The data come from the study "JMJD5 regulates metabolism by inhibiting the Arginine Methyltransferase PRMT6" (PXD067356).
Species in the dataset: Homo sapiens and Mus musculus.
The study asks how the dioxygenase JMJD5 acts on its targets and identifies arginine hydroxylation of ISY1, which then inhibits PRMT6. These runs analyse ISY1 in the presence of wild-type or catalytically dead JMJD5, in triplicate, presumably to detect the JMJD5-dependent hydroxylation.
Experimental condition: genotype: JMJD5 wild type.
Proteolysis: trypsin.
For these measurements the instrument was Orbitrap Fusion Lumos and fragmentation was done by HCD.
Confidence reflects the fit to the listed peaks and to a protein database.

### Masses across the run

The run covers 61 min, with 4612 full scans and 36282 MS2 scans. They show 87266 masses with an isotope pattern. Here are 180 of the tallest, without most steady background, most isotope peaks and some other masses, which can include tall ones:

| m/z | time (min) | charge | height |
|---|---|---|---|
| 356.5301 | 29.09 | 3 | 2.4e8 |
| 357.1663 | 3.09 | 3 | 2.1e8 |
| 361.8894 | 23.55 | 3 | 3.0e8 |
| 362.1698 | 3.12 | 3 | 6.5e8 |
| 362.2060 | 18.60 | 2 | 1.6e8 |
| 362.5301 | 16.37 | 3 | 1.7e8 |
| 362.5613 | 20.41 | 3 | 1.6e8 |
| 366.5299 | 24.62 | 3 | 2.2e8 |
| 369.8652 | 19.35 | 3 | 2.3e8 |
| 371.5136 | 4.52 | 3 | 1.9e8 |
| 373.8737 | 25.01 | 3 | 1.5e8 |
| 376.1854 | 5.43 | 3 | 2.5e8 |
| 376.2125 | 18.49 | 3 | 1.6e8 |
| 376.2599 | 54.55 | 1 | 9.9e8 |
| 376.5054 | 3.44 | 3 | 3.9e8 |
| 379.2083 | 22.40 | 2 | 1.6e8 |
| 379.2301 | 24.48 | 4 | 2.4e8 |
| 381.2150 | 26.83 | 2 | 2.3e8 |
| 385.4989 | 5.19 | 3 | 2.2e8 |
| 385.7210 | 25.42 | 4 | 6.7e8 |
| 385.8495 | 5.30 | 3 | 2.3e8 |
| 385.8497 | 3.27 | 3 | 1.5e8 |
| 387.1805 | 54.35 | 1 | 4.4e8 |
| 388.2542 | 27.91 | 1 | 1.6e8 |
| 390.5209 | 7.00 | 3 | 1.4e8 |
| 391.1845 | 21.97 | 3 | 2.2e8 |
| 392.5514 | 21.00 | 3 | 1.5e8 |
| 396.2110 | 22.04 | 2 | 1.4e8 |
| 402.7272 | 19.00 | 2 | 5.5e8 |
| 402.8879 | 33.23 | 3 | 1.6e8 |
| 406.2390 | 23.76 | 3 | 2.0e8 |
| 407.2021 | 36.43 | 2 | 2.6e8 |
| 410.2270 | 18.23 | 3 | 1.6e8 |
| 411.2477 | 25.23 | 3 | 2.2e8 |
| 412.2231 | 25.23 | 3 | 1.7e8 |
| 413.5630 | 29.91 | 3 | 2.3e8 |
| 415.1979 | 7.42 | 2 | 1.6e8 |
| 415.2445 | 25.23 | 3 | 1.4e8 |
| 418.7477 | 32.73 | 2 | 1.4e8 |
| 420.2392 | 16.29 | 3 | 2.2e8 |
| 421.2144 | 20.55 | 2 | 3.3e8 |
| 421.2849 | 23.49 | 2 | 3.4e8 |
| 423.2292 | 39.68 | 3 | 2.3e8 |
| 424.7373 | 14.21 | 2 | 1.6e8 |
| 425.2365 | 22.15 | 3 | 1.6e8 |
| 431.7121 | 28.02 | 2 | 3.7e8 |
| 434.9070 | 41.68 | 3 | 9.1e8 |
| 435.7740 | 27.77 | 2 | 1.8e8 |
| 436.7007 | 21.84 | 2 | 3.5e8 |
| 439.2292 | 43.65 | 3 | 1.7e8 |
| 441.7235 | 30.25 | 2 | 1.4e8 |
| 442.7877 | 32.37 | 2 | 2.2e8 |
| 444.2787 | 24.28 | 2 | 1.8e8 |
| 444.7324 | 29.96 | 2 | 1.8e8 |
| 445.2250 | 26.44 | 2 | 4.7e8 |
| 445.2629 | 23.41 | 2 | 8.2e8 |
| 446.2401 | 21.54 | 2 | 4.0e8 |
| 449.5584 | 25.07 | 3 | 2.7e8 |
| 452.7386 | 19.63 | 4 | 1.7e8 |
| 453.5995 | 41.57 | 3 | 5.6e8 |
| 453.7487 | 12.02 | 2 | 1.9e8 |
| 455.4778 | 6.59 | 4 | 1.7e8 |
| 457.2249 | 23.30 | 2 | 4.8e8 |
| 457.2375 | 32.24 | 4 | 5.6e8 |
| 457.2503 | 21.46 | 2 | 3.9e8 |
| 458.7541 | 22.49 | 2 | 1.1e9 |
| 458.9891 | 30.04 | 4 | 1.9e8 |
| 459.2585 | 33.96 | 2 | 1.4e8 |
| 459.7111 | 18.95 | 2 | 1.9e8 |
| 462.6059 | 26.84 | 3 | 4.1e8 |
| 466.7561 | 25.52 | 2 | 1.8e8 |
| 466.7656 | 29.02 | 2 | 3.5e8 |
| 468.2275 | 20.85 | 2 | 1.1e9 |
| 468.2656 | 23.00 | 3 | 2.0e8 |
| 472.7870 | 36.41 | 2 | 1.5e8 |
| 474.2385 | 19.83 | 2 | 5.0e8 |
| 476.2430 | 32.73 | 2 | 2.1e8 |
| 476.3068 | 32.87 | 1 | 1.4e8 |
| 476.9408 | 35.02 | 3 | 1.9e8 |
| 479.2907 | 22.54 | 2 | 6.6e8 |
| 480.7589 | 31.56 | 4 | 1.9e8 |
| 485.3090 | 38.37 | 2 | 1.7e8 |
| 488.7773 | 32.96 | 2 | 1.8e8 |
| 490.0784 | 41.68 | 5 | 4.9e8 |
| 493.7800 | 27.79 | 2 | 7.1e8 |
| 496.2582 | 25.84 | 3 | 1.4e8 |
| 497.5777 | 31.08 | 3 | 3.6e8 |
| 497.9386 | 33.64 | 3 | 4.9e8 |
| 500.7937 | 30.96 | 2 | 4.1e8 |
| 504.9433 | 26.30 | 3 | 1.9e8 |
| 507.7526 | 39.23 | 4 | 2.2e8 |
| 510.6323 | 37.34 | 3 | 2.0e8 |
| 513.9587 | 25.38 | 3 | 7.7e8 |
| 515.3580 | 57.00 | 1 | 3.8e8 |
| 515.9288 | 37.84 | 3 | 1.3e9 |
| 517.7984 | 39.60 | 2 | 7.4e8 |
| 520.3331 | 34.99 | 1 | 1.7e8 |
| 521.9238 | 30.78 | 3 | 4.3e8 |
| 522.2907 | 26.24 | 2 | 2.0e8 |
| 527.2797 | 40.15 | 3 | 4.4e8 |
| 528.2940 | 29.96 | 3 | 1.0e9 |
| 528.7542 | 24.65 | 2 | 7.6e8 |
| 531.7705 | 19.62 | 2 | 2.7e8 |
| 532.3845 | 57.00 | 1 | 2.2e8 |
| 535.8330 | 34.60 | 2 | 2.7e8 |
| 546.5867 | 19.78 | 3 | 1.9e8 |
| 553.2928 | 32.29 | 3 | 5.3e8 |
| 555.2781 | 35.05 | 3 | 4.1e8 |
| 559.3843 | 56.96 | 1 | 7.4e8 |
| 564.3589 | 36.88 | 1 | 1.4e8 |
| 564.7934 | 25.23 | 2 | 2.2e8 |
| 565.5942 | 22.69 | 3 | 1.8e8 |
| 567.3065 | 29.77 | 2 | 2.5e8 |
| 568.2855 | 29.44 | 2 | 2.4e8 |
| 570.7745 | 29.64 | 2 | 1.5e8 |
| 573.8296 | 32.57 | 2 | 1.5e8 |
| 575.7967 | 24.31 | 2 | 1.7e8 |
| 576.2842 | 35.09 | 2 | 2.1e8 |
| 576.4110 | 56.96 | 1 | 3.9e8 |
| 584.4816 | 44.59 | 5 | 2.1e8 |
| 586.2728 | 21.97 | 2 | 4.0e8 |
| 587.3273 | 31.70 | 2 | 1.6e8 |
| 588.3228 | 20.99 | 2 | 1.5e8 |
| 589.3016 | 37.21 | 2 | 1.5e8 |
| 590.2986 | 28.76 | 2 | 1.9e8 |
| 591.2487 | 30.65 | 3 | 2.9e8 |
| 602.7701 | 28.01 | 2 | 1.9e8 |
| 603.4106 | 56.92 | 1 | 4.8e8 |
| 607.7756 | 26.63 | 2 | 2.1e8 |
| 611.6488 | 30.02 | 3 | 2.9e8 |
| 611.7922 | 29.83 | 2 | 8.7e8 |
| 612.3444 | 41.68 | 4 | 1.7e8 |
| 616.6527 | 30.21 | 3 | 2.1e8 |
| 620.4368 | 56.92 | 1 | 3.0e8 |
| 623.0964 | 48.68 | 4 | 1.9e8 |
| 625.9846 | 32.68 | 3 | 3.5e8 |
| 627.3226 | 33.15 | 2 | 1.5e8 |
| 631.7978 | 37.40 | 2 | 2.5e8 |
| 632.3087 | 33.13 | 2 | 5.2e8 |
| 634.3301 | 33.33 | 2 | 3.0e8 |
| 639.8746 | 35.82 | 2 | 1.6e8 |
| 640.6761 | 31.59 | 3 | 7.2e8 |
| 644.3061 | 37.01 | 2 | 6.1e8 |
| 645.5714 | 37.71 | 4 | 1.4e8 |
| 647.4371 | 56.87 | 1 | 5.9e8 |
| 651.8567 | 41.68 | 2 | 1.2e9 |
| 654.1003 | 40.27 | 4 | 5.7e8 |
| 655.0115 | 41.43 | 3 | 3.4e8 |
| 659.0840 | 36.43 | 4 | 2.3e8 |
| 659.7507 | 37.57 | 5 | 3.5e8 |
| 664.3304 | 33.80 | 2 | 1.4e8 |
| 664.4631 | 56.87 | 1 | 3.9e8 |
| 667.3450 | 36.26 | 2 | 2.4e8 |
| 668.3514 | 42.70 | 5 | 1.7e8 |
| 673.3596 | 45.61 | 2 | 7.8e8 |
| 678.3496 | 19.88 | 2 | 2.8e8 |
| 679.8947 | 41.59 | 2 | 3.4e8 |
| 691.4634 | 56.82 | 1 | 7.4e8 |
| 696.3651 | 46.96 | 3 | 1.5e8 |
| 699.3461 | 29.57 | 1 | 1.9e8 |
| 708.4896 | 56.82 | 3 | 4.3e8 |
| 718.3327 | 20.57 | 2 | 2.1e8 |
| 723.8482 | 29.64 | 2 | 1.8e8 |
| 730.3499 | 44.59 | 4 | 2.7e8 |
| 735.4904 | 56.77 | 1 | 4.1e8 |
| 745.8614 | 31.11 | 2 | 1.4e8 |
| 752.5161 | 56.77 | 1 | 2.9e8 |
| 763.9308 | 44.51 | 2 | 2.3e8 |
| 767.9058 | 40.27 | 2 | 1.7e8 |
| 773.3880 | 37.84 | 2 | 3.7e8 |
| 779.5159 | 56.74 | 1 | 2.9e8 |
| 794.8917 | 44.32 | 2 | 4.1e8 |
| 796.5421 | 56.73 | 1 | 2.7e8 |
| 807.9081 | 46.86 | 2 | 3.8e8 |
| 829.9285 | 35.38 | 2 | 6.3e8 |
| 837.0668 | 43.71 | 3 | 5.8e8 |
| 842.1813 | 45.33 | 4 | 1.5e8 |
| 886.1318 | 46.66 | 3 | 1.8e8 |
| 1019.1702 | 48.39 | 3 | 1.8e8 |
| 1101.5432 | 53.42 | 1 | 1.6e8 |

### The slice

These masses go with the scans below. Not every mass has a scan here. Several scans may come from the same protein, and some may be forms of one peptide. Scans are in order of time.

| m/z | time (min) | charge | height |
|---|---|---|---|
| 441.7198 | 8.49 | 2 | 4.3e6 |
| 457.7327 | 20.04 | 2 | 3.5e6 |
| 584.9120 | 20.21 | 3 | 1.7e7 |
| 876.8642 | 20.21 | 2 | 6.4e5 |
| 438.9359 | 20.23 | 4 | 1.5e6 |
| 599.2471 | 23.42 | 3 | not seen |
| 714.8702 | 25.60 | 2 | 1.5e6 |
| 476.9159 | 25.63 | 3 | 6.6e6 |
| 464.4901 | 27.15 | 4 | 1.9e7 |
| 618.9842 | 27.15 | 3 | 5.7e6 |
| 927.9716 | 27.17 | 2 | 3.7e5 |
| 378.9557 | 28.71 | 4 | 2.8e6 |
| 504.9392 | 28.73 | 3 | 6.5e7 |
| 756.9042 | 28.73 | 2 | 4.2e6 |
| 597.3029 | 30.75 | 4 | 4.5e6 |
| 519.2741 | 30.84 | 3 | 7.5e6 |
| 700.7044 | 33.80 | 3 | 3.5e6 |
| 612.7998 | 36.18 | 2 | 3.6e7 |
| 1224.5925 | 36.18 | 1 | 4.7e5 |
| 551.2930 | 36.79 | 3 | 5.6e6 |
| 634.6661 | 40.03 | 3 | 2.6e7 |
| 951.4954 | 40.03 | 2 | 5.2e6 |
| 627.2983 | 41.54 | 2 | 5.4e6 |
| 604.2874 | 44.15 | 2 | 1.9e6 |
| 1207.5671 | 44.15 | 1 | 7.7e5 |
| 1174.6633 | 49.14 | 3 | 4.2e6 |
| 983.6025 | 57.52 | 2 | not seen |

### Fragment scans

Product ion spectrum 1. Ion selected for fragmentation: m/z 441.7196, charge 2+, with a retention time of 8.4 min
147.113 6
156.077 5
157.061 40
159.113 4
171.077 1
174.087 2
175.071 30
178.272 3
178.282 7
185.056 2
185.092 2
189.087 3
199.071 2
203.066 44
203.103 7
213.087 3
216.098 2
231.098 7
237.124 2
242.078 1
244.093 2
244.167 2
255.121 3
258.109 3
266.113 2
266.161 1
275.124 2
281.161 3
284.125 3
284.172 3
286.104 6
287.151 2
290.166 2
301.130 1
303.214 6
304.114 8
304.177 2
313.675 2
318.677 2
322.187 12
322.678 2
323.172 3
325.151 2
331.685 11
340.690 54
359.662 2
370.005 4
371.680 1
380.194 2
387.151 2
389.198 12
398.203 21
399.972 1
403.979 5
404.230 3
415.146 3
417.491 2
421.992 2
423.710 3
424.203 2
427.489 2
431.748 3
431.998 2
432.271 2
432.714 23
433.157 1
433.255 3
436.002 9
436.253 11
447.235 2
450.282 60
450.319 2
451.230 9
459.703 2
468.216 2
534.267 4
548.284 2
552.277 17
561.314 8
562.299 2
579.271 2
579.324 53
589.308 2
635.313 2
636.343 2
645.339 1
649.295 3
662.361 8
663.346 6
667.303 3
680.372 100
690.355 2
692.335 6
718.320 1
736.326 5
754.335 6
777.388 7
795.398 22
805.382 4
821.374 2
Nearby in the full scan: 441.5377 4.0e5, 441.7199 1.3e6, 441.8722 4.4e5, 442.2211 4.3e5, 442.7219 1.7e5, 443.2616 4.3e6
Likeliest peptide: SDTEFRK
Probability correct: 0.99
Source protein: HAUS augmin-like complex subunit 6 (HAUS6, Q7Z4H7)
Explained peaks: 147.113 (y1), 175.071 (a2), 185.056 (b2-H2O), 203.066 (b2), 203.103 (internal TE-CO), 213.087 (internal TE-H2O), 231.098 (internal TE), 281.161 (y4-H2O^2), 286.104 (b3-H2O), 290.166 (y4^2), 303.214 (y2), 304.114 (b3), 304.177 (internal FR), 331.685 (y5-H2O^2), 340.690 (y5^2), 359.662 (b6-H2O^2), 389.198 (y6-H2O^2), 398.203 (y6^2), 415.146 (b4-H2O), 432.271 (y3-H2O), 432.714 (parent-H2O^2), 433.157 (b4), 433.255 (y3-NH3), 450.282 (y3), 534.267 (internal TEFR), 561.314 (y4-H2O), 562.299 (y4-NH3), 579.324 (y4), 662.361 (y5-H2O), 663.346 (y5-NH3), 680.372 (y5), 718.320 (b6-H2O), 736.326 (b6), 777.388 (y6-H2O), 795.398 (y6)
Apparently also in the isolation window: NSSVNEGSTYHK (3+, m/z 441.54): 284.172 (y2), 447.235 (y3), 548.284 (y4), 635.313 (y5), 692.335 (y6), 821.374 (y7)

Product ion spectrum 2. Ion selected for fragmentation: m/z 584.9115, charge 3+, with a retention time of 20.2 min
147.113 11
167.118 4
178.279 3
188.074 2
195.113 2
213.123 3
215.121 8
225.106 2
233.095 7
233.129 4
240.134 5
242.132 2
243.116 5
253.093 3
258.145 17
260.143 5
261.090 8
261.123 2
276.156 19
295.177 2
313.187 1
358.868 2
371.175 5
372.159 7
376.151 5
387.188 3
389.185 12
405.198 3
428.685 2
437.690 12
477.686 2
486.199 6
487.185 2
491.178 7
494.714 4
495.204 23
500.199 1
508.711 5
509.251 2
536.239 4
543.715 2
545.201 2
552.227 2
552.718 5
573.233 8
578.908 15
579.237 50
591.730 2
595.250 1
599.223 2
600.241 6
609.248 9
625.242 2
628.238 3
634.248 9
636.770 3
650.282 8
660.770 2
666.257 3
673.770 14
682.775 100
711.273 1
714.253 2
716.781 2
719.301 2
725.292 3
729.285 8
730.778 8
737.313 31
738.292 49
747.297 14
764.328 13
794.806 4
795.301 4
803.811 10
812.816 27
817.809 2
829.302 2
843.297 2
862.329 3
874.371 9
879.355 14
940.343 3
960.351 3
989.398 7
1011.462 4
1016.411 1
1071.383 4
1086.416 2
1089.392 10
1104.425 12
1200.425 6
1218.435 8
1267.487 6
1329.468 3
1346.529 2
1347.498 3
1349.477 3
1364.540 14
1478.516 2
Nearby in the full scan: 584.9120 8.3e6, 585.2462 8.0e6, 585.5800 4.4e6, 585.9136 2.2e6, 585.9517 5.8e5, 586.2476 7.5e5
Likeliest peptide: KMEPYDDHSNMEEK
Probability correct: 0.99
Source protein: HAUS augmin-like complex subunit 6 (HAUS6, Q7Z4H7)
Explained peaks: 147.113 (y1), 233.095 (internal ME-CO), 233.129 (internal PY-CO), 242.132 (b2-H2O), 243.116 (b2-NH3), 253.093 (internal DH), 258.145 (y2-H2O), 260.143 (b2), 261.090 (internal ME), 261.123 (internal PY), 276.156 (y2), 371.175 (b3-H2O), 372.159 (b3-NH3), 376.151 (internal PYD), 387.188 (y3-H2O), 389.185 (b3), 405.198 (y3), 428.685 (y7-H2O^2), 437.690 (y7^2), 486.199 (y8-H2O^2), 491.178 (internal PYDD), 495.204 (y8^2), 500.199 (b8-NH3^2), 508.711 (b8^2), 536.239 (y4), 543.715 (b9-NH3^2), 552.227 (b9^2), 552.718 (y9^2), 578.908 (parent-H2O^3), 579.237 (parent-NH3^3), 600.241 (b10-H2O^2), 609.248 (b10^2), 625.242 (y10-H2O^2), 628.238 (internal PYDDH), 634.248 (y10^2), 650.282 (y5), 666.257 (b11-NH3^2), 673.770 (y11-H2O^2), 682.775 (y11^2), 719.301 (y6-H2O), 730.778 (b12-NH3^2), 737.313 (y6), 738.292 (y12-H2O^2), 747.297 (y12^2), 764.328 (b6), 794.806 (b13-H2O^2), 795.301 (b13-NH3^2), 803.811 (b13^2), 812.816 (y13^2), 862.329 (b7-NH3), 874.371 (y7), 879.355 (b7), 989.398 (y8), 1016.411 (b8), 1086.416 (b9-NH3), 1104.425 (y9), 1267.487 (y10), 1346.529 (y11-H2O), 1364.540 (y11)

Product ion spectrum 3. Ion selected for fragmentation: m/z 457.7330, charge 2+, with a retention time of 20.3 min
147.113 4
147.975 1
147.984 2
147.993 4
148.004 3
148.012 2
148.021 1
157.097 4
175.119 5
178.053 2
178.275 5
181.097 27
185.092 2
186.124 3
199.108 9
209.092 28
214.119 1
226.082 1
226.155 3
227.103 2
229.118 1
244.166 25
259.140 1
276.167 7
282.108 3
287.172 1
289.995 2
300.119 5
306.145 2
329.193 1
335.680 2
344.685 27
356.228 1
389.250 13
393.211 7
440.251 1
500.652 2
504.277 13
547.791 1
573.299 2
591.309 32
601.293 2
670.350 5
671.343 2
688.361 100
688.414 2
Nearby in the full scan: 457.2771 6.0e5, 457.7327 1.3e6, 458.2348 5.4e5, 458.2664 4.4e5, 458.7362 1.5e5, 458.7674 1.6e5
Likeliest peptide: EPPSDLTR
Probability correct: 0.99
Source protein: HAUS augmin-like complex subunit 6 (HAUS6, Q7Z4H7)
Explained peaks: 157.097 (internal PS-CO), 175.119 (y1), 185.092 (internal PS), 199.108 (a2), 209.092 (b2-H2O), 227.103 (b2), 229.118 (internal DL), 259.140 (y2-NH3), 276.167 (y2), 282.108 (internal PSD-H2O), 300.119 (internal PSD), 306.145 (b3-H2O), 335.680 (y6-H2O^2), 344.685 (y6^2), 389.250 (y3), 393.211 (y7^2), 504.277 (y4), 573.299 (y5-H2O), 591.309 (y5), 670.350 (y6-H2O), 688.361 (y6)

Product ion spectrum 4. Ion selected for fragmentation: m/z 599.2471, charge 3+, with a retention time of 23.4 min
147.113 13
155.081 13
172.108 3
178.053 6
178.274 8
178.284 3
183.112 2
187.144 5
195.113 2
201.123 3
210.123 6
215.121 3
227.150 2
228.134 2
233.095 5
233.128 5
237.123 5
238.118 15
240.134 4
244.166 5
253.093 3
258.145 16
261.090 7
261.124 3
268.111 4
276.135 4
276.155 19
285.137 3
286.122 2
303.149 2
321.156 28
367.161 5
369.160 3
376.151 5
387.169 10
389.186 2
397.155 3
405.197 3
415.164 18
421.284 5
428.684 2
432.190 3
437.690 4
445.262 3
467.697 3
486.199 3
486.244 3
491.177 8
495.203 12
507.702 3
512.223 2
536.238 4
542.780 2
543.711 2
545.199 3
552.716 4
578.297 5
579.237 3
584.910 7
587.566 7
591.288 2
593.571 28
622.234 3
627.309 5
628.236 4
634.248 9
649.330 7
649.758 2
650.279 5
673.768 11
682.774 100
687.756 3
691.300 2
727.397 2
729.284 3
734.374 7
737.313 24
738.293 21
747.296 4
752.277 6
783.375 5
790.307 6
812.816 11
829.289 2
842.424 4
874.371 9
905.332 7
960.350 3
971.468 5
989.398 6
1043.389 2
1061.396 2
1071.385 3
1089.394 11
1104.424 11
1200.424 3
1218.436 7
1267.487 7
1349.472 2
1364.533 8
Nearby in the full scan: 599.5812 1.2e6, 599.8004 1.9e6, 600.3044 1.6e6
Relative to scan 2, the neutral mass is about 43.01 Da heavier. Shared peaks include scan 2's y9, y9^2, y10, y10^2, y11, y11^2, y12^2 and y13^2. Moved by the same mass: scan 2's b2 to 303.149, b3 to 432.190.
Likeliest peptide: (+43.01)-KMEPYDDHSNMEEK
Probability correct: 0.90
Source protein: HAUS augmin-like complex subunit 6 (HAUS6, Q7Z4H7)
Explained peaks: 147.113 (y1), 172.108 (b1), 233.095 (internal ME-CO), 233.128 (internal PY-CO), 253.093 (internal DH), 258.145 (y2-H2O), 261.090 (internal ME), 261.124 (internal PY), 276.155 (y2), 285.137 (b2-H2O), 286.122 (b2-NH3), 303.149 (b2), 369.160 (y6^2), 376.151 (internal PYD), 405.197 (y3), 415.164 (b3-NH3), 428.684 (y7-H2O^2), 432.190 (b3), 437.690 (y7^2), 486.199 (y8-H2O^2), 491.177 (internal PYDD), 495.203 (y8^2), 536.238 (y4), 543.711 (y9-H2O^2), 552.716 (y9^2), 593.571 (parent-NH3^3), 622.234 (b10-NH3^2), 628.236 (internal PYDDH), 634.248 (y10^2), 650.279 (y5), 673.768 (y11-H2O^2), 682.774 (y11^2), 687.756 (b11-NH3^2), 737.313 (y6), 738.293 (y12-H2O^2), 747.296 (y12^2), 752.277 (b12-NH3^2), 790.307 (b6-NH3), 812.816 (y13^2), 874.371 (y7), 905.332 (b7-NH3), 989.398 (y8), 1104.424 (y9), 1267.487 (y10), 1364.533 (y11)

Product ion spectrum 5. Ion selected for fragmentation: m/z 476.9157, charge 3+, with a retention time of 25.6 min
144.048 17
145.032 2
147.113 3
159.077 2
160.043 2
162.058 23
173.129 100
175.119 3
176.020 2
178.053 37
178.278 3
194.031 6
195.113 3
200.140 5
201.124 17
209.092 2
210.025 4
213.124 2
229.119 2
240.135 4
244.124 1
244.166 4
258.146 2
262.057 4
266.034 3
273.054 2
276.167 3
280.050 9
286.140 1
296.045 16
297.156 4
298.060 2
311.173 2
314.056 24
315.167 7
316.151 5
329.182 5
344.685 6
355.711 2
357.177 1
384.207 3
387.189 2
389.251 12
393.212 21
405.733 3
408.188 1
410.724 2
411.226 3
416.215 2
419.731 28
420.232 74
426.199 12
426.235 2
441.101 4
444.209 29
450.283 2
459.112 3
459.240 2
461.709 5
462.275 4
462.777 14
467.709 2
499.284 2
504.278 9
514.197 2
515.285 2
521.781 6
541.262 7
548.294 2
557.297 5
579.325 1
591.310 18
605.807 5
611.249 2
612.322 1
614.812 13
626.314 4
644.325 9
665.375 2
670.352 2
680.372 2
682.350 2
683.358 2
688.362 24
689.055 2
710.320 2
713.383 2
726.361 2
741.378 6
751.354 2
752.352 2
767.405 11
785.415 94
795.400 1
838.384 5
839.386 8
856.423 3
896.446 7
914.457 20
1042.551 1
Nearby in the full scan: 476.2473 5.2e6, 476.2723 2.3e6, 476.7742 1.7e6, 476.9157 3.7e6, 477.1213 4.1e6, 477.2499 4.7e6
Against scan 3, this peptide measures about 514.27 Da heavier. Recurring here: that scan's y1, y2, y3, y4, y5, y6, y6^2 and y7^2. Shifted by that mass: scan 3's b2 to 741.378 (b7 here).
Likeliest peptide: SLDAKEPPSDLTR
Probability correct: 0.99
Source protein: HAUS augmin-like complex subunit 6 (HAUS6, Q7Z4H7)
Explained peaks: 173.129 (a2), 175.119 (y1), 195.113 (internal PP), 200.140 (internal AK), 201.124 (b2), 229.119 (internal LD), 258.146 (b5^2), 276.167 (y2), 311.173 (internal AKE-H2O), 315.167 (internal DAK), 316.151 (b3), 329.182 (internal AKE), 344.685 (y6^2), 384.207 (y7-H2O^2), 387.189 (b4), 389.251 (y3), 393.212 (y7^2), 426.235 (internal AKEP), 444.209 (internal DAKE), 504.278 (y4), 515.285 (b5), 521.781 (y9^2), 548.294 (y10-H2O^2), 557.297 (y10^2), 591.310 (y5), 605.807 (y11-H2O^2), 614.812 (y11^2), 626.314 (b6-H2O), 644.325 (b6), 670.352 (y6-H2O), 688.362 (y6), 713.383 (a7), 741.378 (b7), 767.405 (y7-H2O), 785.415 (y7), 896.446 (y8-H2O), 914.457 (y8), 1042.551 (y9)

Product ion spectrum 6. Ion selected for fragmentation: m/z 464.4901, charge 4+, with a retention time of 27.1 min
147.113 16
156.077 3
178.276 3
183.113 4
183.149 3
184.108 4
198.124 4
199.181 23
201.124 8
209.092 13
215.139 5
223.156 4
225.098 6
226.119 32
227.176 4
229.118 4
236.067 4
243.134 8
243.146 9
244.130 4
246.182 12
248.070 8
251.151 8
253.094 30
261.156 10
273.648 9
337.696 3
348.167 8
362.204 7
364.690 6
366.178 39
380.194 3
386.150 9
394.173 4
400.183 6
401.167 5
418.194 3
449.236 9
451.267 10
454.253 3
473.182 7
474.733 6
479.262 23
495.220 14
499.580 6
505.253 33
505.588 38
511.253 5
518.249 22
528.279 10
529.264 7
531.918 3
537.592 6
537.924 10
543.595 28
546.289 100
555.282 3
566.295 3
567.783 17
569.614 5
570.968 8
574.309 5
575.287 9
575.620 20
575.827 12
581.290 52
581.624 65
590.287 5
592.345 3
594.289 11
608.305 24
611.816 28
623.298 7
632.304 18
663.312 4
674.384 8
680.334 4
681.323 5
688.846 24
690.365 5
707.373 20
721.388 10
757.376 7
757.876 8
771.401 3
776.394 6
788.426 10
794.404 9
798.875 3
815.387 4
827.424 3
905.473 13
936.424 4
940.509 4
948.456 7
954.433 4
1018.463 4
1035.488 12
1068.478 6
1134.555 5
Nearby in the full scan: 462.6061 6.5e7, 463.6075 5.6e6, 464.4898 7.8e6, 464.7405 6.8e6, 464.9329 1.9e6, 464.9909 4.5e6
Likeliest peptide: ILDHLEVSC(+57.02)NKPSTNK
Probability correct: 0.99
Source protein: HAUS augmin-like complex subunit 6 (HAUS6, Q7Z4H7)
Explained peaks: 147.113 (y1), 199.181 (a2), 201.124 (internal LD-CO), 215.139 (internal LE-CO), 223.156 (internal HL-CO), 225.098 (internal DH-CO), 227.176 (b2), 229.118 (internal LD), 243.134 (internal LE), 243.146 (y2-H2O), 244.130 (y2-NH3), 248.070 (internal SC(+57.02)), 251.151 (internal HL), 253.094 (internal DH), 261.156 (y2), 273.648 (y5^2), 337.696 (y6^2), 362.204 (y3), 366.178 (internal LDH), 380.194 (internal HLE), 400.183 (internal PSTN), 449.236 (y4), 451.267 (a4), 454.253 (b8^2), 474.733 (y8^2), 479.262 (b4), 495.220 (internal DHLE), 505.253 (y13^3), 505.588 (y13^3 13C), 518.249 (y9^2), 528.279 (y5-H2O), 529.264 (y5-NH3), 543.595 (y14^3), 546.289 (y5), 567.783 (y10^2), 581.290 (y15^3), 581.624 (y15^3 13C), 592.345 (b5), 623.298 (y11-H2O^2), 632.304 (y11^2), 674.384 (y6), 680.334 (y12-NH3^2), 688.846 (y12^2), 721.388 (b6), 757.376 (y13^2), 757.876 (y13^2 13C), 771.401 (y7-NH3), 788.426 (y7), 948.456 (y8), 1018.463 (y9-NH3), 1035.488 (y9), 1134.555 (y10)

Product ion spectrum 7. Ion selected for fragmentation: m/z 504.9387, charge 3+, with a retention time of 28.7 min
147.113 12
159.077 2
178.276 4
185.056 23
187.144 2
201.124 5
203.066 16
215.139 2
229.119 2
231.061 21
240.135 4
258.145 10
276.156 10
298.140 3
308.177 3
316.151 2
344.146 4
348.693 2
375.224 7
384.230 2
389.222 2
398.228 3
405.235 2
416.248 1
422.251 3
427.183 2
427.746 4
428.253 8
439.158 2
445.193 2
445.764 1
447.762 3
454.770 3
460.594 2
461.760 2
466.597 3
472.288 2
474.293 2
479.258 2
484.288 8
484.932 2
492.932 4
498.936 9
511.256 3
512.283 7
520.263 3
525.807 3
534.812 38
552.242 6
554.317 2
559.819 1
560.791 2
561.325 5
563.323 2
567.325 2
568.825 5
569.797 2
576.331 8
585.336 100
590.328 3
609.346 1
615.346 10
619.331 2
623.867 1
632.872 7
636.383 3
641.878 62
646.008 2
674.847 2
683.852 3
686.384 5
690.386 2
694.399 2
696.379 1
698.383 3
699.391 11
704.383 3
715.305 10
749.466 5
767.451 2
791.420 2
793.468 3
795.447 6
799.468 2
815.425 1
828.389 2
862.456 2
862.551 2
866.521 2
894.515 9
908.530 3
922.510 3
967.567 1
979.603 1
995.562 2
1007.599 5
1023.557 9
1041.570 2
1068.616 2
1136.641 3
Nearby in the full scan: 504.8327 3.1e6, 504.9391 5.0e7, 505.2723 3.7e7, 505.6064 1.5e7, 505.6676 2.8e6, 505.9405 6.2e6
Likeliest peptide: DDLTTIRHSVVEK
Probability correct: 0.99
Source protein: HAUS augmin-like complex subunit 6 (HAUS6, Q7Z4H7)
Explained peaks: 147.113 (y1), 187.144 (internal LT-CO), 201.124 (internal DL-CO), 203.066 (a2), 215.139 (internal LT), 229.119 (internal DL), 231.061 (b2), 258.145 (y2-H2O), 276.156 (y2), 316.151 (a3), 344.146 (b3), 375.224 (y3), 427.183 (b4-H2O), 427.746 (y7^2), 428.253 (y11^3), 445.193 (b4), 466.597 (y12^3), 472.288 (internal TTIR), 474.293 (y4), 484.288 (y8^2), 498.936 (parent-H2O^3), 511.256 (b9-H2O^2), 520.263 (b9^2), 525.807 (y9-H2O^2), 534.812 (y9^2), 560.791 (b10-H2O^2), 561.325 (y5), 569.797 (b10^2), 576.331 (y10-H2O^2), 585.336 (y10^2), 619.331 (b11^2), 632.872 (y11-H2O^2), 641.878 (y11^2), 674.847 (b12-H2O^2), 683.852 (b12^2), 690.386 (y12-H2O^2), 698.383 (y6), 699.391 (y12^2), 815.425 (b7), 967.567 (y8), 1068.616 (y9)
Apparently also in the isolation window: HGDEIYIAPSGVQK (3+, m/z 505.26): 439.158 (b4), 552.242 (b5), 615.346 (y6), 686.384 (y7), 715.305 (b6), 799.468 (y8), 828.389 (b7)

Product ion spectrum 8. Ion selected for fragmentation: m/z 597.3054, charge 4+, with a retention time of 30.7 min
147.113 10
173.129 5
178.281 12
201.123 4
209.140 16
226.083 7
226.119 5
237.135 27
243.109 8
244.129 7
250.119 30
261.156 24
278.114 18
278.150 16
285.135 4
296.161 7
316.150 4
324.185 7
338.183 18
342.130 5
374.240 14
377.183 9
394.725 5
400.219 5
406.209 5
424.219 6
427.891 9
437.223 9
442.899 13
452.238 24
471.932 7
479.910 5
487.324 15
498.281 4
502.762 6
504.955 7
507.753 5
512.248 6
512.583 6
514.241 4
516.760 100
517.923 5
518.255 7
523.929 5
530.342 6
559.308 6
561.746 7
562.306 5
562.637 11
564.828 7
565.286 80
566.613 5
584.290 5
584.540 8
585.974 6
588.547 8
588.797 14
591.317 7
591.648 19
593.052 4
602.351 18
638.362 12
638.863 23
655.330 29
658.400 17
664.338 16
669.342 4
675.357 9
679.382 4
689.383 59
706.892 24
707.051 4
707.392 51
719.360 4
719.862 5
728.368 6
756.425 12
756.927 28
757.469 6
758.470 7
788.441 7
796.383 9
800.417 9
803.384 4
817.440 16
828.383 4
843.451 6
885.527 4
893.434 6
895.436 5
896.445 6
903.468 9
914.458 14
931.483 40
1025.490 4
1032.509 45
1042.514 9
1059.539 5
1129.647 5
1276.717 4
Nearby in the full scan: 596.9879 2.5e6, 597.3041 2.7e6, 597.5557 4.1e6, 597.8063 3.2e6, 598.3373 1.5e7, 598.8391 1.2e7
Likeliest peptide: HVLTSHIDEPPTQNQSDLLNK
Probability correct: 0.99
Source protein: HAUS augmin-like complex subunit 6 (HAUS6, Q7Z4H7)
Explained peaks: 147.113 (y1), 209.140 (a2), 237.135 (b2), 243.109 (internal QN), 244.129 (y2-NH3), 261.156 (y2), 278.150 (internal PPT-H2O), 296.161 (internal PPT), 316.150 (internal SDL), 338.183 (b6^2), 342.130 (internal DEP), 374.240 (y3), 394.725 (b7^2), 400.219 (y7-H2O^2), 424.219 (internal PPTQ), 452.238 (b8^2), 487.324 (y4), 507.753 (b9-H2O^2), 516.760 (b9^2), 523.929 (b14^3), 565.286 (b10^2), 566.613 (b15^3), 593.052 (parent-NH3^4), 602.351 (y5), 655.330 (b12-H2O^2), 664.338 (b12^2), 669.342 (y12-NH3^2), 675.357 (b6), 689.383 (y6), 719.360 (b13-H2O^2), 719.862 (b13-H2O^2 13C), 728.368 (b13^2), 788.441 (b7), 800.417 (y7-NH3), 817.440 (y7), 903.468 (b8), 914.458 (y8-NH3), 931.483 (y8), 1032.509 (b9), 1042.514 (y9-NH3), 1059.539 (y9)
Apparently also in the isolation window: NYVHFAATQVQNRIK (3+, m/z 596.99): 278.114 (b2), 377.183 (b3), 514.241 (b4), 530.342 (y4), 658.400 (y5), 757.469 (y6), 803.384 (b7), 885.527 (y7)

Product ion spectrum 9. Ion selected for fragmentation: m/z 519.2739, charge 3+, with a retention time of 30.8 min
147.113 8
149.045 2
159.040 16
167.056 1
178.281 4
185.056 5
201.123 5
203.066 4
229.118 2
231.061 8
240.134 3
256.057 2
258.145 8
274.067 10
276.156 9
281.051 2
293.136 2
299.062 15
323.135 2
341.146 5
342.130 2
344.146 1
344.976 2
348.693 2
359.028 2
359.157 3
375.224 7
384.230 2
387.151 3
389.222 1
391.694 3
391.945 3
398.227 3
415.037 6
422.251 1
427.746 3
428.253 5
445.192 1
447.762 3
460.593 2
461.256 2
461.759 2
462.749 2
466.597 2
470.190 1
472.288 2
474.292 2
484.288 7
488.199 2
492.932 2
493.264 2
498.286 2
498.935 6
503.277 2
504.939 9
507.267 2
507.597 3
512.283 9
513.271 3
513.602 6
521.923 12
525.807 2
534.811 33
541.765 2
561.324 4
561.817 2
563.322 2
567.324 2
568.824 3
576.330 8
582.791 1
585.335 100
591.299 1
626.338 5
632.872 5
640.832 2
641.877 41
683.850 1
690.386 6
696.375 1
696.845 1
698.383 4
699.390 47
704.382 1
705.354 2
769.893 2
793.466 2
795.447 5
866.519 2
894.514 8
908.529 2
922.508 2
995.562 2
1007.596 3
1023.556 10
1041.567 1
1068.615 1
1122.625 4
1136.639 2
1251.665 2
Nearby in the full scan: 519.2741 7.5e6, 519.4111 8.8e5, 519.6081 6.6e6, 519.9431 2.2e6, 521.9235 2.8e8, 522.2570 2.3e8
Relative to scan 7, this peptide measures about 43.01 Da heavier. Recurring here: scan 7's y8^2, y9, y9^2, y10^2, y11^2, y11^3, y12^2 and y12^3. Moved by the same mass, divided by the ion's charge: that scan's b2 to 274.067, b3 to 387.151, b4 to 488.199, b9^2 to 541.765, b10^2 to 591.299.
Likeliest peptide: (+43.01)-DDLTTIRHSVVEK
Probability correct: 0.90
Source protein: HAUS augmin-like complex subunit 6 (HAUS6, Q7Z4H7)
Explained peaks: 147.113 (y1), 159.040 (b1), 201.123 (internal DL-CO), 229.118 (internal DL), 256.057 (b2-H2O), 258.145 (y2-H2O), 274.067 (b2), 276.156 (y2), 359.157 (a3), 375.224 (y3), 387.151 (b3), 427.746 (y7^2), 428.253 (y11^3), 466.597 (y12^3), 470.190 (b4-H2O), 472.288 (internal TTIR), 474.292 (y4), 484.288 (y8^2), 488.199 (b4), 513.271 (parent-H2O^3), 513.602 (parent-NH3^3), 525.807 (y9-H2O^2), 534.811 (y9^2), 541.765 (b9^2), 561.324 (y5), 576.330 (y10-H2O^2), 582.791 (b10-NH3^2), 585.335 (y10^2), 591.299 (b10^2), 632.872 (y11-H2O^2), 640.832 (b11^2), 641.877 (y11^2), 690.386 (y12-H2O^2), 696.845 (b12-NH3^2), 698.383 (y6), 699.390 (y12^2), 705.354 (b12^2), 1068.615 (y9)

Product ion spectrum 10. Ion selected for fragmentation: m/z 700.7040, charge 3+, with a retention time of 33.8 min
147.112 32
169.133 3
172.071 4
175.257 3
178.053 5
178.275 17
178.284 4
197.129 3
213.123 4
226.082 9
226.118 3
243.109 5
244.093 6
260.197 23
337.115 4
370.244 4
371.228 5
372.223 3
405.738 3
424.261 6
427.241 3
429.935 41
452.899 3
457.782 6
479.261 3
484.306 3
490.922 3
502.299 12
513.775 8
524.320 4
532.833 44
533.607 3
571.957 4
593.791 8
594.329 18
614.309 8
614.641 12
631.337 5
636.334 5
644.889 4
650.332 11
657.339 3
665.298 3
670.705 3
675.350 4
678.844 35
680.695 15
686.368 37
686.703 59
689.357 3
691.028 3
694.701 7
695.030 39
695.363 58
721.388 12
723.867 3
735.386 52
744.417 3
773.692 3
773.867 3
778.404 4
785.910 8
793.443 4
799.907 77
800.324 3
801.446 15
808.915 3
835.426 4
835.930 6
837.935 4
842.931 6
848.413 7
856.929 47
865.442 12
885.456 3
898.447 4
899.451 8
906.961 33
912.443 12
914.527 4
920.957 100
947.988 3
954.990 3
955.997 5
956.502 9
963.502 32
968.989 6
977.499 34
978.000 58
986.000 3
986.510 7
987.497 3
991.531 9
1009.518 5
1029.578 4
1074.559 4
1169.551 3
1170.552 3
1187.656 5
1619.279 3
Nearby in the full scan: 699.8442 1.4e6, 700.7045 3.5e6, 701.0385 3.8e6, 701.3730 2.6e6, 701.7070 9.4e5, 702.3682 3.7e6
Likeliest peptide: (+43.01)-QVRNLRSEC(+57.02)IGLENQIK
Probability correct: 0.75
Source protein: HAUS augmin-like complex subunit 6 (HAUS6, Q7Z4H7), if the peptide is right
Explained peaks: 147.112 (y1), 172.071 (b1), 226.082 (internal EN-H2O), 243.109 (internal NQ), 244.093 (internal EN), 260.197 (y2), 370.244 (y3-H2O), 371.228 (y3-NH3), 405.738 (b6^2), 427.241 (b3), 502.299 (y4), 513.775 (b8^2), 593.791 (b9^2), 614.309 (y5-NH3), 631.337 (y5), 650.332 (b10^2), 678.844 (b11^2), 694.701 (parent-H2O^3), 695.030 (parent-NH3^3), 695.363 (parent-NH3^3 13C), 723.867 (y12^2), 735.386 (b12^2), 744.417 (y6), 793.443 (b6-NH3), 799.907 (b13^2), 801.446 (y7), 848.413 (b14-NH3^2), 856.929 (b14^2), 912.443 (b15-NH3^2), 914.527 (y8), 920.957 (b15^2), 956.502 (y16-NH3^2), 968.989 (b16-NH3^2), 977.499 (b16^2), 978.000 (b16^2 13C), 1009.518 (b8-NH3), 1074.559 (y9), 1169.551 (b9-NH3), 1170.552 (b9-NH3 13C)

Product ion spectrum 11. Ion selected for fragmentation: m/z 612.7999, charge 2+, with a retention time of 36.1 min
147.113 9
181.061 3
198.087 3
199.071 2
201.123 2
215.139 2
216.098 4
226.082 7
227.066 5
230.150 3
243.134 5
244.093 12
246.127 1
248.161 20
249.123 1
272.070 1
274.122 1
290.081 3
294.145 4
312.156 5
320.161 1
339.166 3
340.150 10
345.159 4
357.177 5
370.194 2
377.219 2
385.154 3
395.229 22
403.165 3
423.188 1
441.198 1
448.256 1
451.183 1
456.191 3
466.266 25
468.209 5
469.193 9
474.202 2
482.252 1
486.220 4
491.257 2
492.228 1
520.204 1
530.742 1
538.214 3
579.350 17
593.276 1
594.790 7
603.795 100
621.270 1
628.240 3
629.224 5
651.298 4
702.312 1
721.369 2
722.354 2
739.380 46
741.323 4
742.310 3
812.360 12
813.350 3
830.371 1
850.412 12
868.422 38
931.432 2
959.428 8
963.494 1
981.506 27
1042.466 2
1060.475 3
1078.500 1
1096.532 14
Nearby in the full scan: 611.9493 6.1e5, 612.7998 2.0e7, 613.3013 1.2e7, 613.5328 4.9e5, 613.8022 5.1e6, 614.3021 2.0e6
Likeliest peptide: QDLEC(+57.02)LAFTK
Probability correct: 0.99
Source protein: HAUS augmin-like complex subunit 6 (HAUS6, Q7Z4H7)
Explained peaks: 147.113 (y1), 215.139 (internal LE-CO), 216.098 (a2), 226.082 (b2-H2O), 227.066 (b2-NH3), 230.150 (y2-H2O), 243.134 (internal LE), 244.093 (b2), 246.127 (internal C(+57.02)L-CO), 248.161 (y2), 249.123 (internal FT), 272.070 (internal EC(+57.02)-H2O), 274.122 (internal C(+57.02)L), 290.081 (internal EC(+57.02)), 320.161 (internal AFT), 339.166 (b3-H2O), 340.150 (b3-NH3), 345.159 (internal C(+57.02)LA), 357.177 (b3), 370.194 (y6^2), 377.219 (y3-H2O), 385.154 (internal LEC(+57.02)-H2O), 395.229 (y3), 403.165 (internal LEC(+57.02)), 448.256 (y4-H2O), 466.266 (y4), 468.209 (b4-H2O), 469.193 (b4-NH3), 474.202 (internal EC(+57.02)LA), 482.252 (y8-H2O^2), 486.220 (b4), 491.257 (y8^2), 492.228 (internal C(+57.02)LAF), 579.350 (y5), 603.795 (parent-H2O^2), 628.240 (b5-H2O), 629.224 (b5-NH3), 721.369 (y6-H2O), 722.354 (y6-NH3), 739.380 (y6), 741.323 (b6-H2O), 742.310 (b6-NH3), 812.360 (b7-H2O), 813.350 (b7-NH3), 830.371 (b7), 850.412 (y7-H2O), 868.422 (y7), 959.428 (b8-H2O), 963.494 (y8-H2O), 981.506 (y8), 1060.475 (b9-H2O), 1096.532 (y9)

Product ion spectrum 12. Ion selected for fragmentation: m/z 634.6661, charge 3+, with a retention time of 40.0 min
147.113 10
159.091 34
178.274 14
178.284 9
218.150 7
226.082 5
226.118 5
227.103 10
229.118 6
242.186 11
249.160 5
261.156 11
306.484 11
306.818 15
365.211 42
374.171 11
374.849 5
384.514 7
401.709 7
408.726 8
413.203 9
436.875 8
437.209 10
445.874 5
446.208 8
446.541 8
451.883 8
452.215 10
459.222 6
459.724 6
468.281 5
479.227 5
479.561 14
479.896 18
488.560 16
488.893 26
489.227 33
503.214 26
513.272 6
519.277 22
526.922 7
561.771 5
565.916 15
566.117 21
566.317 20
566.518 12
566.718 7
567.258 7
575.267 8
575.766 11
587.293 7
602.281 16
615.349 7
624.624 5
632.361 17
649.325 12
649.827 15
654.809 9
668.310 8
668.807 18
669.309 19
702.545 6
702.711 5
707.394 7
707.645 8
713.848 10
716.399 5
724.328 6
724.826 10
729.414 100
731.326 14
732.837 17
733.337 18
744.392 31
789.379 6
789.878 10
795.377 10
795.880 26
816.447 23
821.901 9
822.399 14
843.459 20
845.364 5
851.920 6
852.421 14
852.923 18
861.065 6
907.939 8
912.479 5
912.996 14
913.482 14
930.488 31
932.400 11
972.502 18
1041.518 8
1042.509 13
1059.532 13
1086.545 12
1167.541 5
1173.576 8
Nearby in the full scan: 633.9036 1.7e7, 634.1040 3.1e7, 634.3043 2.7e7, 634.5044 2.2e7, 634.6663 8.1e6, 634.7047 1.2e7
Likeliest peptide: KIPEFEVENSPLSDVAK
Probability correct: 0.99
Source protein: HAUS augmin-like complex subunit 6 (HAUS6, Q7Z4H7)
Explained peaks: 147.113 (y1), 218.150 (y2), 242.186 (b2), 365.211 (y7^2), 374.171 (internal PEF), 408.726 (y8^2), 413.203 (internal PLSD), 468.281 (b4), 503.214 (internal PEFE), 519.277 (y5), 587.293 (b10^2), 602.281 (internal PEFEV), 615.349 (b5), 632.361 (y6), 716.399 (a6), 729.414 (y7), 731.326 (internal PEFEVE), 744.392 (b6), 816.447 (y8), 821.901 (y15-H2O^2), 822.399 (y15-NH3^2), 843.459 (b7), 912.479 (y9-H2O), 930.488 (y9), 972.502 (b8), 1041.518 (y10-H2O), 1042.509 (y10-NH3), 1059.532 (y10), 1086.545 (b9), 1173.576 (b10)

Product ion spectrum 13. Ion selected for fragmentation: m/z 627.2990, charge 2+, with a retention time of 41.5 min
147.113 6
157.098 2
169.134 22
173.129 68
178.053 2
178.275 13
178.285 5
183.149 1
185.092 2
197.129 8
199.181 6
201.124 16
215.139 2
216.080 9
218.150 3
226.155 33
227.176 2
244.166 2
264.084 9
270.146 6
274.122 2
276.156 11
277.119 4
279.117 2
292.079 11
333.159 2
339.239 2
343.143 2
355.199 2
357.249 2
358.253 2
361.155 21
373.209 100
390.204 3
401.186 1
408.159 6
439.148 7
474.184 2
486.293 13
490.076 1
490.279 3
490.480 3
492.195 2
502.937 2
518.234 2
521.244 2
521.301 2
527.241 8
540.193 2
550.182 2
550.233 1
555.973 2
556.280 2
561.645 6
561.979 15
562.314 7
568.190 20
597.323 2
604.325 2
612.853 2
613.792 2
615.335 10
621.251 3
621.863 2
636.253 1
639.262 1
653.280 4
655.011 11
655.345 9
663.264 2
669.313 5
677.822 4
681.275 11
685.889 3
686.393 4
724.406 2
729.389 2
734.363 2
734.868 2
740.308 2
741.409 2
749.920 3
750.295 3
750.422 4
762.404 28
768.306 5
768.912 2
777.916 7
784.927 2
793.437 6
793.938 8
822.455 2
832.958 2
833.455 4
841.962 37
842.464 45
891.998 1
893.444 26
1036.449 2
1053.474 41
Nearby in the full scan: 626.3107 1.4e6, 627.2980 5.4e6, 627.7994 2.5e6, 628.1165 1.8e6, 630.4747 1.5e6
Likeliest peptide: SLC(+57.02)MFEIPKE
Probability correct: 0.99
Source protein: Mediator of RNA polymerase II transcription subunit 9 (MED9, Q9NWA0)
Explained peaks: 173.129 (a2), 201.124 (b2), 226.155 (internal PK), 264.084 (internal C(+57.02)M-CO), 274.122 (internal LC(+57.02)), 276.156 (y2), 277.119 (internal FE), 279.117 (internal MF), 292.079 (internal C(+57.02)M), 333.159 (a3), 339.239 (internal IPK), 343.143 (b3-H2O), 355.199 (y3-H2O), 361.155 (b3), 373.209 (y3), 390.204 (internal FEI), 408.159 (internal MFE), 439.148 (internal C(+57.02)MF), 474.184 (b4-H2O), 486.293 (y4), 492.195 (b4), 518.234 (y8-H2O^2), 521.244 (internal MFEI), 527.241 (y8^2), 568.190 (internal C(+57.02)MFE), 597.323 (y5-H2O), 615.335 (y5), 621.251 (b5-H2O), 639.262 (b5), 740.308 (a6), 750.295 (b6-H2O), 762.404 (y6), 768.306 (b6), 893.444 (y7), 1036.449 (y8-NH3), 1053.474 (y8)

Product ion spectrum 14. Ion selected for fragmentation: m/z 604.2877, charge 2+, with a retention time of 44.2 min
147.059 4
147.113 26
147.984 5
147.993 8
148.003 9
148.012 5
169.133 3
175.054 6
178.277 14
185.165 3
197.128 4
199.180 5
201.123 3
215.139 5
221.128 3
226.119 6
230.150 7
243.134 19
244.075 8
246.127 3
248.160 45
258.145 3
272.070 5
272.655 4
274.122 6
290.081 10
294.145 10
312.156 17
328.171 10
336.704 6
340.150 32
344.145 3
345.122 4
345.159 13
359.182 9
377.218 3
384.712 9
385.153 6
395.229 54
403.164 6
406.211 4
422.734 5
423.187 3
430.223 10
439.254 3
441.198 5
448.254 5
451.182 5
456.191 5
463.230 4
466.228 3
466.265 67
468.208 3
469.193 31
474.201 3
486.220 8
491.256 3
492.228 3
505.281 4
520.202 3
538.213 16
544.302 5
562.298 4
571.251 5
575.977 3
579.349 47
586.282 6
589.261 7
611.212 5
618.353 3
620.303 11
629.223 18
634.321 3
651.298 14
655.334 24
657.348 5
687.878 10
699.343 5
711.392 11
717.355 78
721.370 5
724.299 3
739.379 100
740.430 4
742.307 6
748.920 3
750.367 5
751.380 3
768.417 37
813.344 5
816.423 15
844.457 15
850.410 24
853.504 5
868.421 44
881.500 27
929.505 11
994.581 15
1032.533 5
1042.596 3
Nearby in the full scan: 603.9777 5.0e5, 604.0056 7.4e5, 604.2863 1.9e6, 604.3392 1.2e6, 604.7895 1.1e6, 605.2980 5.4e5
Relative to scan 11, the neutral mass is about 17.02 Da lighter. Shared peaks include that scan's y1, y2, y3, y4, y5, y6, y7 and y8^2. Shifted by that mass: scan 11's b3 to 340.150, b4 to 469.193, b7 to 813.344.
Likeliest peptide: (-17.03)-QDLEC(+57.02)LAFTK
Probability correct: 0.99
Source protein: HAUS augmin-like complex subunit 6 (HAUS6, Q7Z4H7)
Explained peaks: 147.113 (y1), 215.139 (internal LE-CO), 230.150 (y2-H2O), 243.134 (internal LE), 246.127 (internal C(+57.02)L-CO), 248.160 (y2), 272.070 (internal EC(+57.02)-H2O), 274.122 (internal C(+57.02)L), 290.081 (internal EC(+57.02)), 312.156 (a3), 340.150 (b3), 345.159 (internal C(+57.02)LA), 377.218 (y3-H2O), 385.153 (internal LEC(+57.02)-H2O), 395.229 (y3), 403.164 (internal LEC(+57.02)), 441.198 (a4), 448.254 (y4-H2O), 451.182 (b4-H2O), 466.265 (y4), 469.193 (b4), 474.201 (internal EC(+57.02)LA), 491.256 (y8^2), 492.228 (internal C(+57.02)LAF), 579.349 (y5), 611.212 (b5-H2O), 629.223 (b5), 721.370 (y6-H2O), 724.299 (b6-H2O), 739.379 (y6), 742.307 (b6), 813.344 (b7), 850.410 (y7-H2O), 868.421 (y7)
Apparently also in the isolation window: RLC(+57.02)PQLIIVPPNFDK (3+, m/z 604.01): 430.223 (b3), 620.303 (y5), 655.334 (b5), 717.355 (y6), 768.417 (b6), 816.423 (y7), 881.500 (b7), 929.505 (y8), 994.581 (b8), 1042.596 (y9)

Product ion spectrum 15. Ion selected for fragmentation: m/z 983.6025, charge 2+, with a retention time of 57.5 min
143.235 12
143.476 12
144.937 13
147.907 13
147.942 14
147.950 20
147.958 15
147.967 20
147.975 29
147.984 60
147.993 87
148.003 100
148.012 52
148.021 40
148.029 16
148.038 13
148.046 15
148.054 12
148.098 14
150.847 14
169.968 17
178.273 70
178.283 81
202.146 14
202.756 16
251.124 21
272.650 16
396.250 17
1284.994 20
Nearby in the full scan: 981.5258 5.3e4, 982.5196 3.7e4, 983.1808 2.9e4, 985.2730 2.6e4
Likeliest peptide: no peptide assigned

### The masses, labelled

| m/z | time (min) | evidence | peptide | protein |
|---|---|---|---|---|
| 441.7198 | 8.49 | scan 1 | SDTEFRK | HAUS6 |
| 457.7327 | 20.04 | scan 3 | EPPSDLTR | HAUS6 |
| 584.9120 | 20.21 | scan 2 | KMEPYDDHSNMEEK | HAUS6 |
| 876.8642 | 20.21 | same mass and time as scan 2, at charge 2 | KMEPYDDHSNMEEK | HAUS6 |
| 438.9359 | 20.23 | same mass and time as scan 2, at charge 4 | KMEPYDDHSNMEEK | HAUS6 |
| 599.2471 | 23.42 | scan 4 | (+43.01)-KMEPYDDHSNMEEK | HAUS6 |
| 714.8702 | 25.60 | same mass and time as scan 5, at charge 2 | SLDAKEPPSDLTR | HAUS6 |
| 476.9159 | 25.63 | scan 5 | SLDAKEPPSDLTR | HAUS6 |
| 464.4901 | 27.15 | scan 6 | ILDHLEVSC(+57.02)NKPSTNK | HAUS6 |
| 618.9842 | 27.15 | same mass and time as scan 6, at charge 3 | ILDHLEVSC(+57.02)NKPSTNK | HAUS6 |
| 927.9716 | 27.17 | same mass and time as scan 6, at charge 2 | ILDHLEVSC(+57.02)NKPSTNK | HAUS6 |
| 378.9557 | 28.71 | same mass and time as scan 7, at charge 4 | DDLTTIRHSVVEK | HAUS6 |
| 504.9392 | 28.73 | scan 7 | DDLTTIRHSVVEK | HAUS6 |
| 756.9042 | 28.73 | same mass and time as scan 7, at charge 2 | DDLTTIRHSVVEK | HAUS6 |
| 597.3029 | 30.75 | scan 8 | HVLTSHIDEPPTQNQSDLLNK | HAUS6 |
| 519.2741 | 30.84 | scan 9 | (+43.01)-DDLTTIRHSVVEK | HAUS6 |
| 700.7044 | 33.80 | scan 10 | (+43.01)-QVRNLRSEC(+57.02)IGLENQIK (uncertain) | HAUS6, if the peptide is right |
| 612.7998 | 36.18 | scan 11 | QDLEC(+57.02)LAFTK | HAUS6 |
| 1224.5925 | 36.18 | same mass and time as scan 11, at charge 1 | QDLEC(+57.02)LAFTK | HAUS6 |
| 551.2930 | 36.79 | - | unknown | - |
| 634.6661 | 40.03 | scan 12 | KIPEFEVENSPLSDVAK | HAUS6 |
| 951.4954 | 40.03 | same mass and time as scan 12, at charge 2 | KIPEFEVENSPLSDVAK | HAUS6 |
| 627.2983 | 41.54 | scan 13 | SLC(+57.02)MFEIPKE | MED9 |
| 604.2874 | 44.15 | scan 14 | (-17.03)-QDLEC(+57.02)LAFTK | HAUS6 |
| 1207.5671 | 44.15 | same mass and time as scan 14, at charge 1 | (-17.03)-QDLEC(+57.02)LAFTK | HAUS6 |
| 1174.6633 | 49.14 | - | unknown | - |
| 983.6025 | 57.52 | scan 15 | unknown | - |

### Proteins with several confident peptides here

- Scans 1, 2, 3, 4, 5, 6, 7, 8, 9, 11, 12 and 14: 9 peptides of HAUS augmin-like complex subunit 6 (HAUS6, Q7Z4H7). These scans cover residues 85-91, 217-230, 360-372, 498-514, 669-689, 695-704, 735-750 and 943-955 of its 955 residues. Scan 10 may belong here too.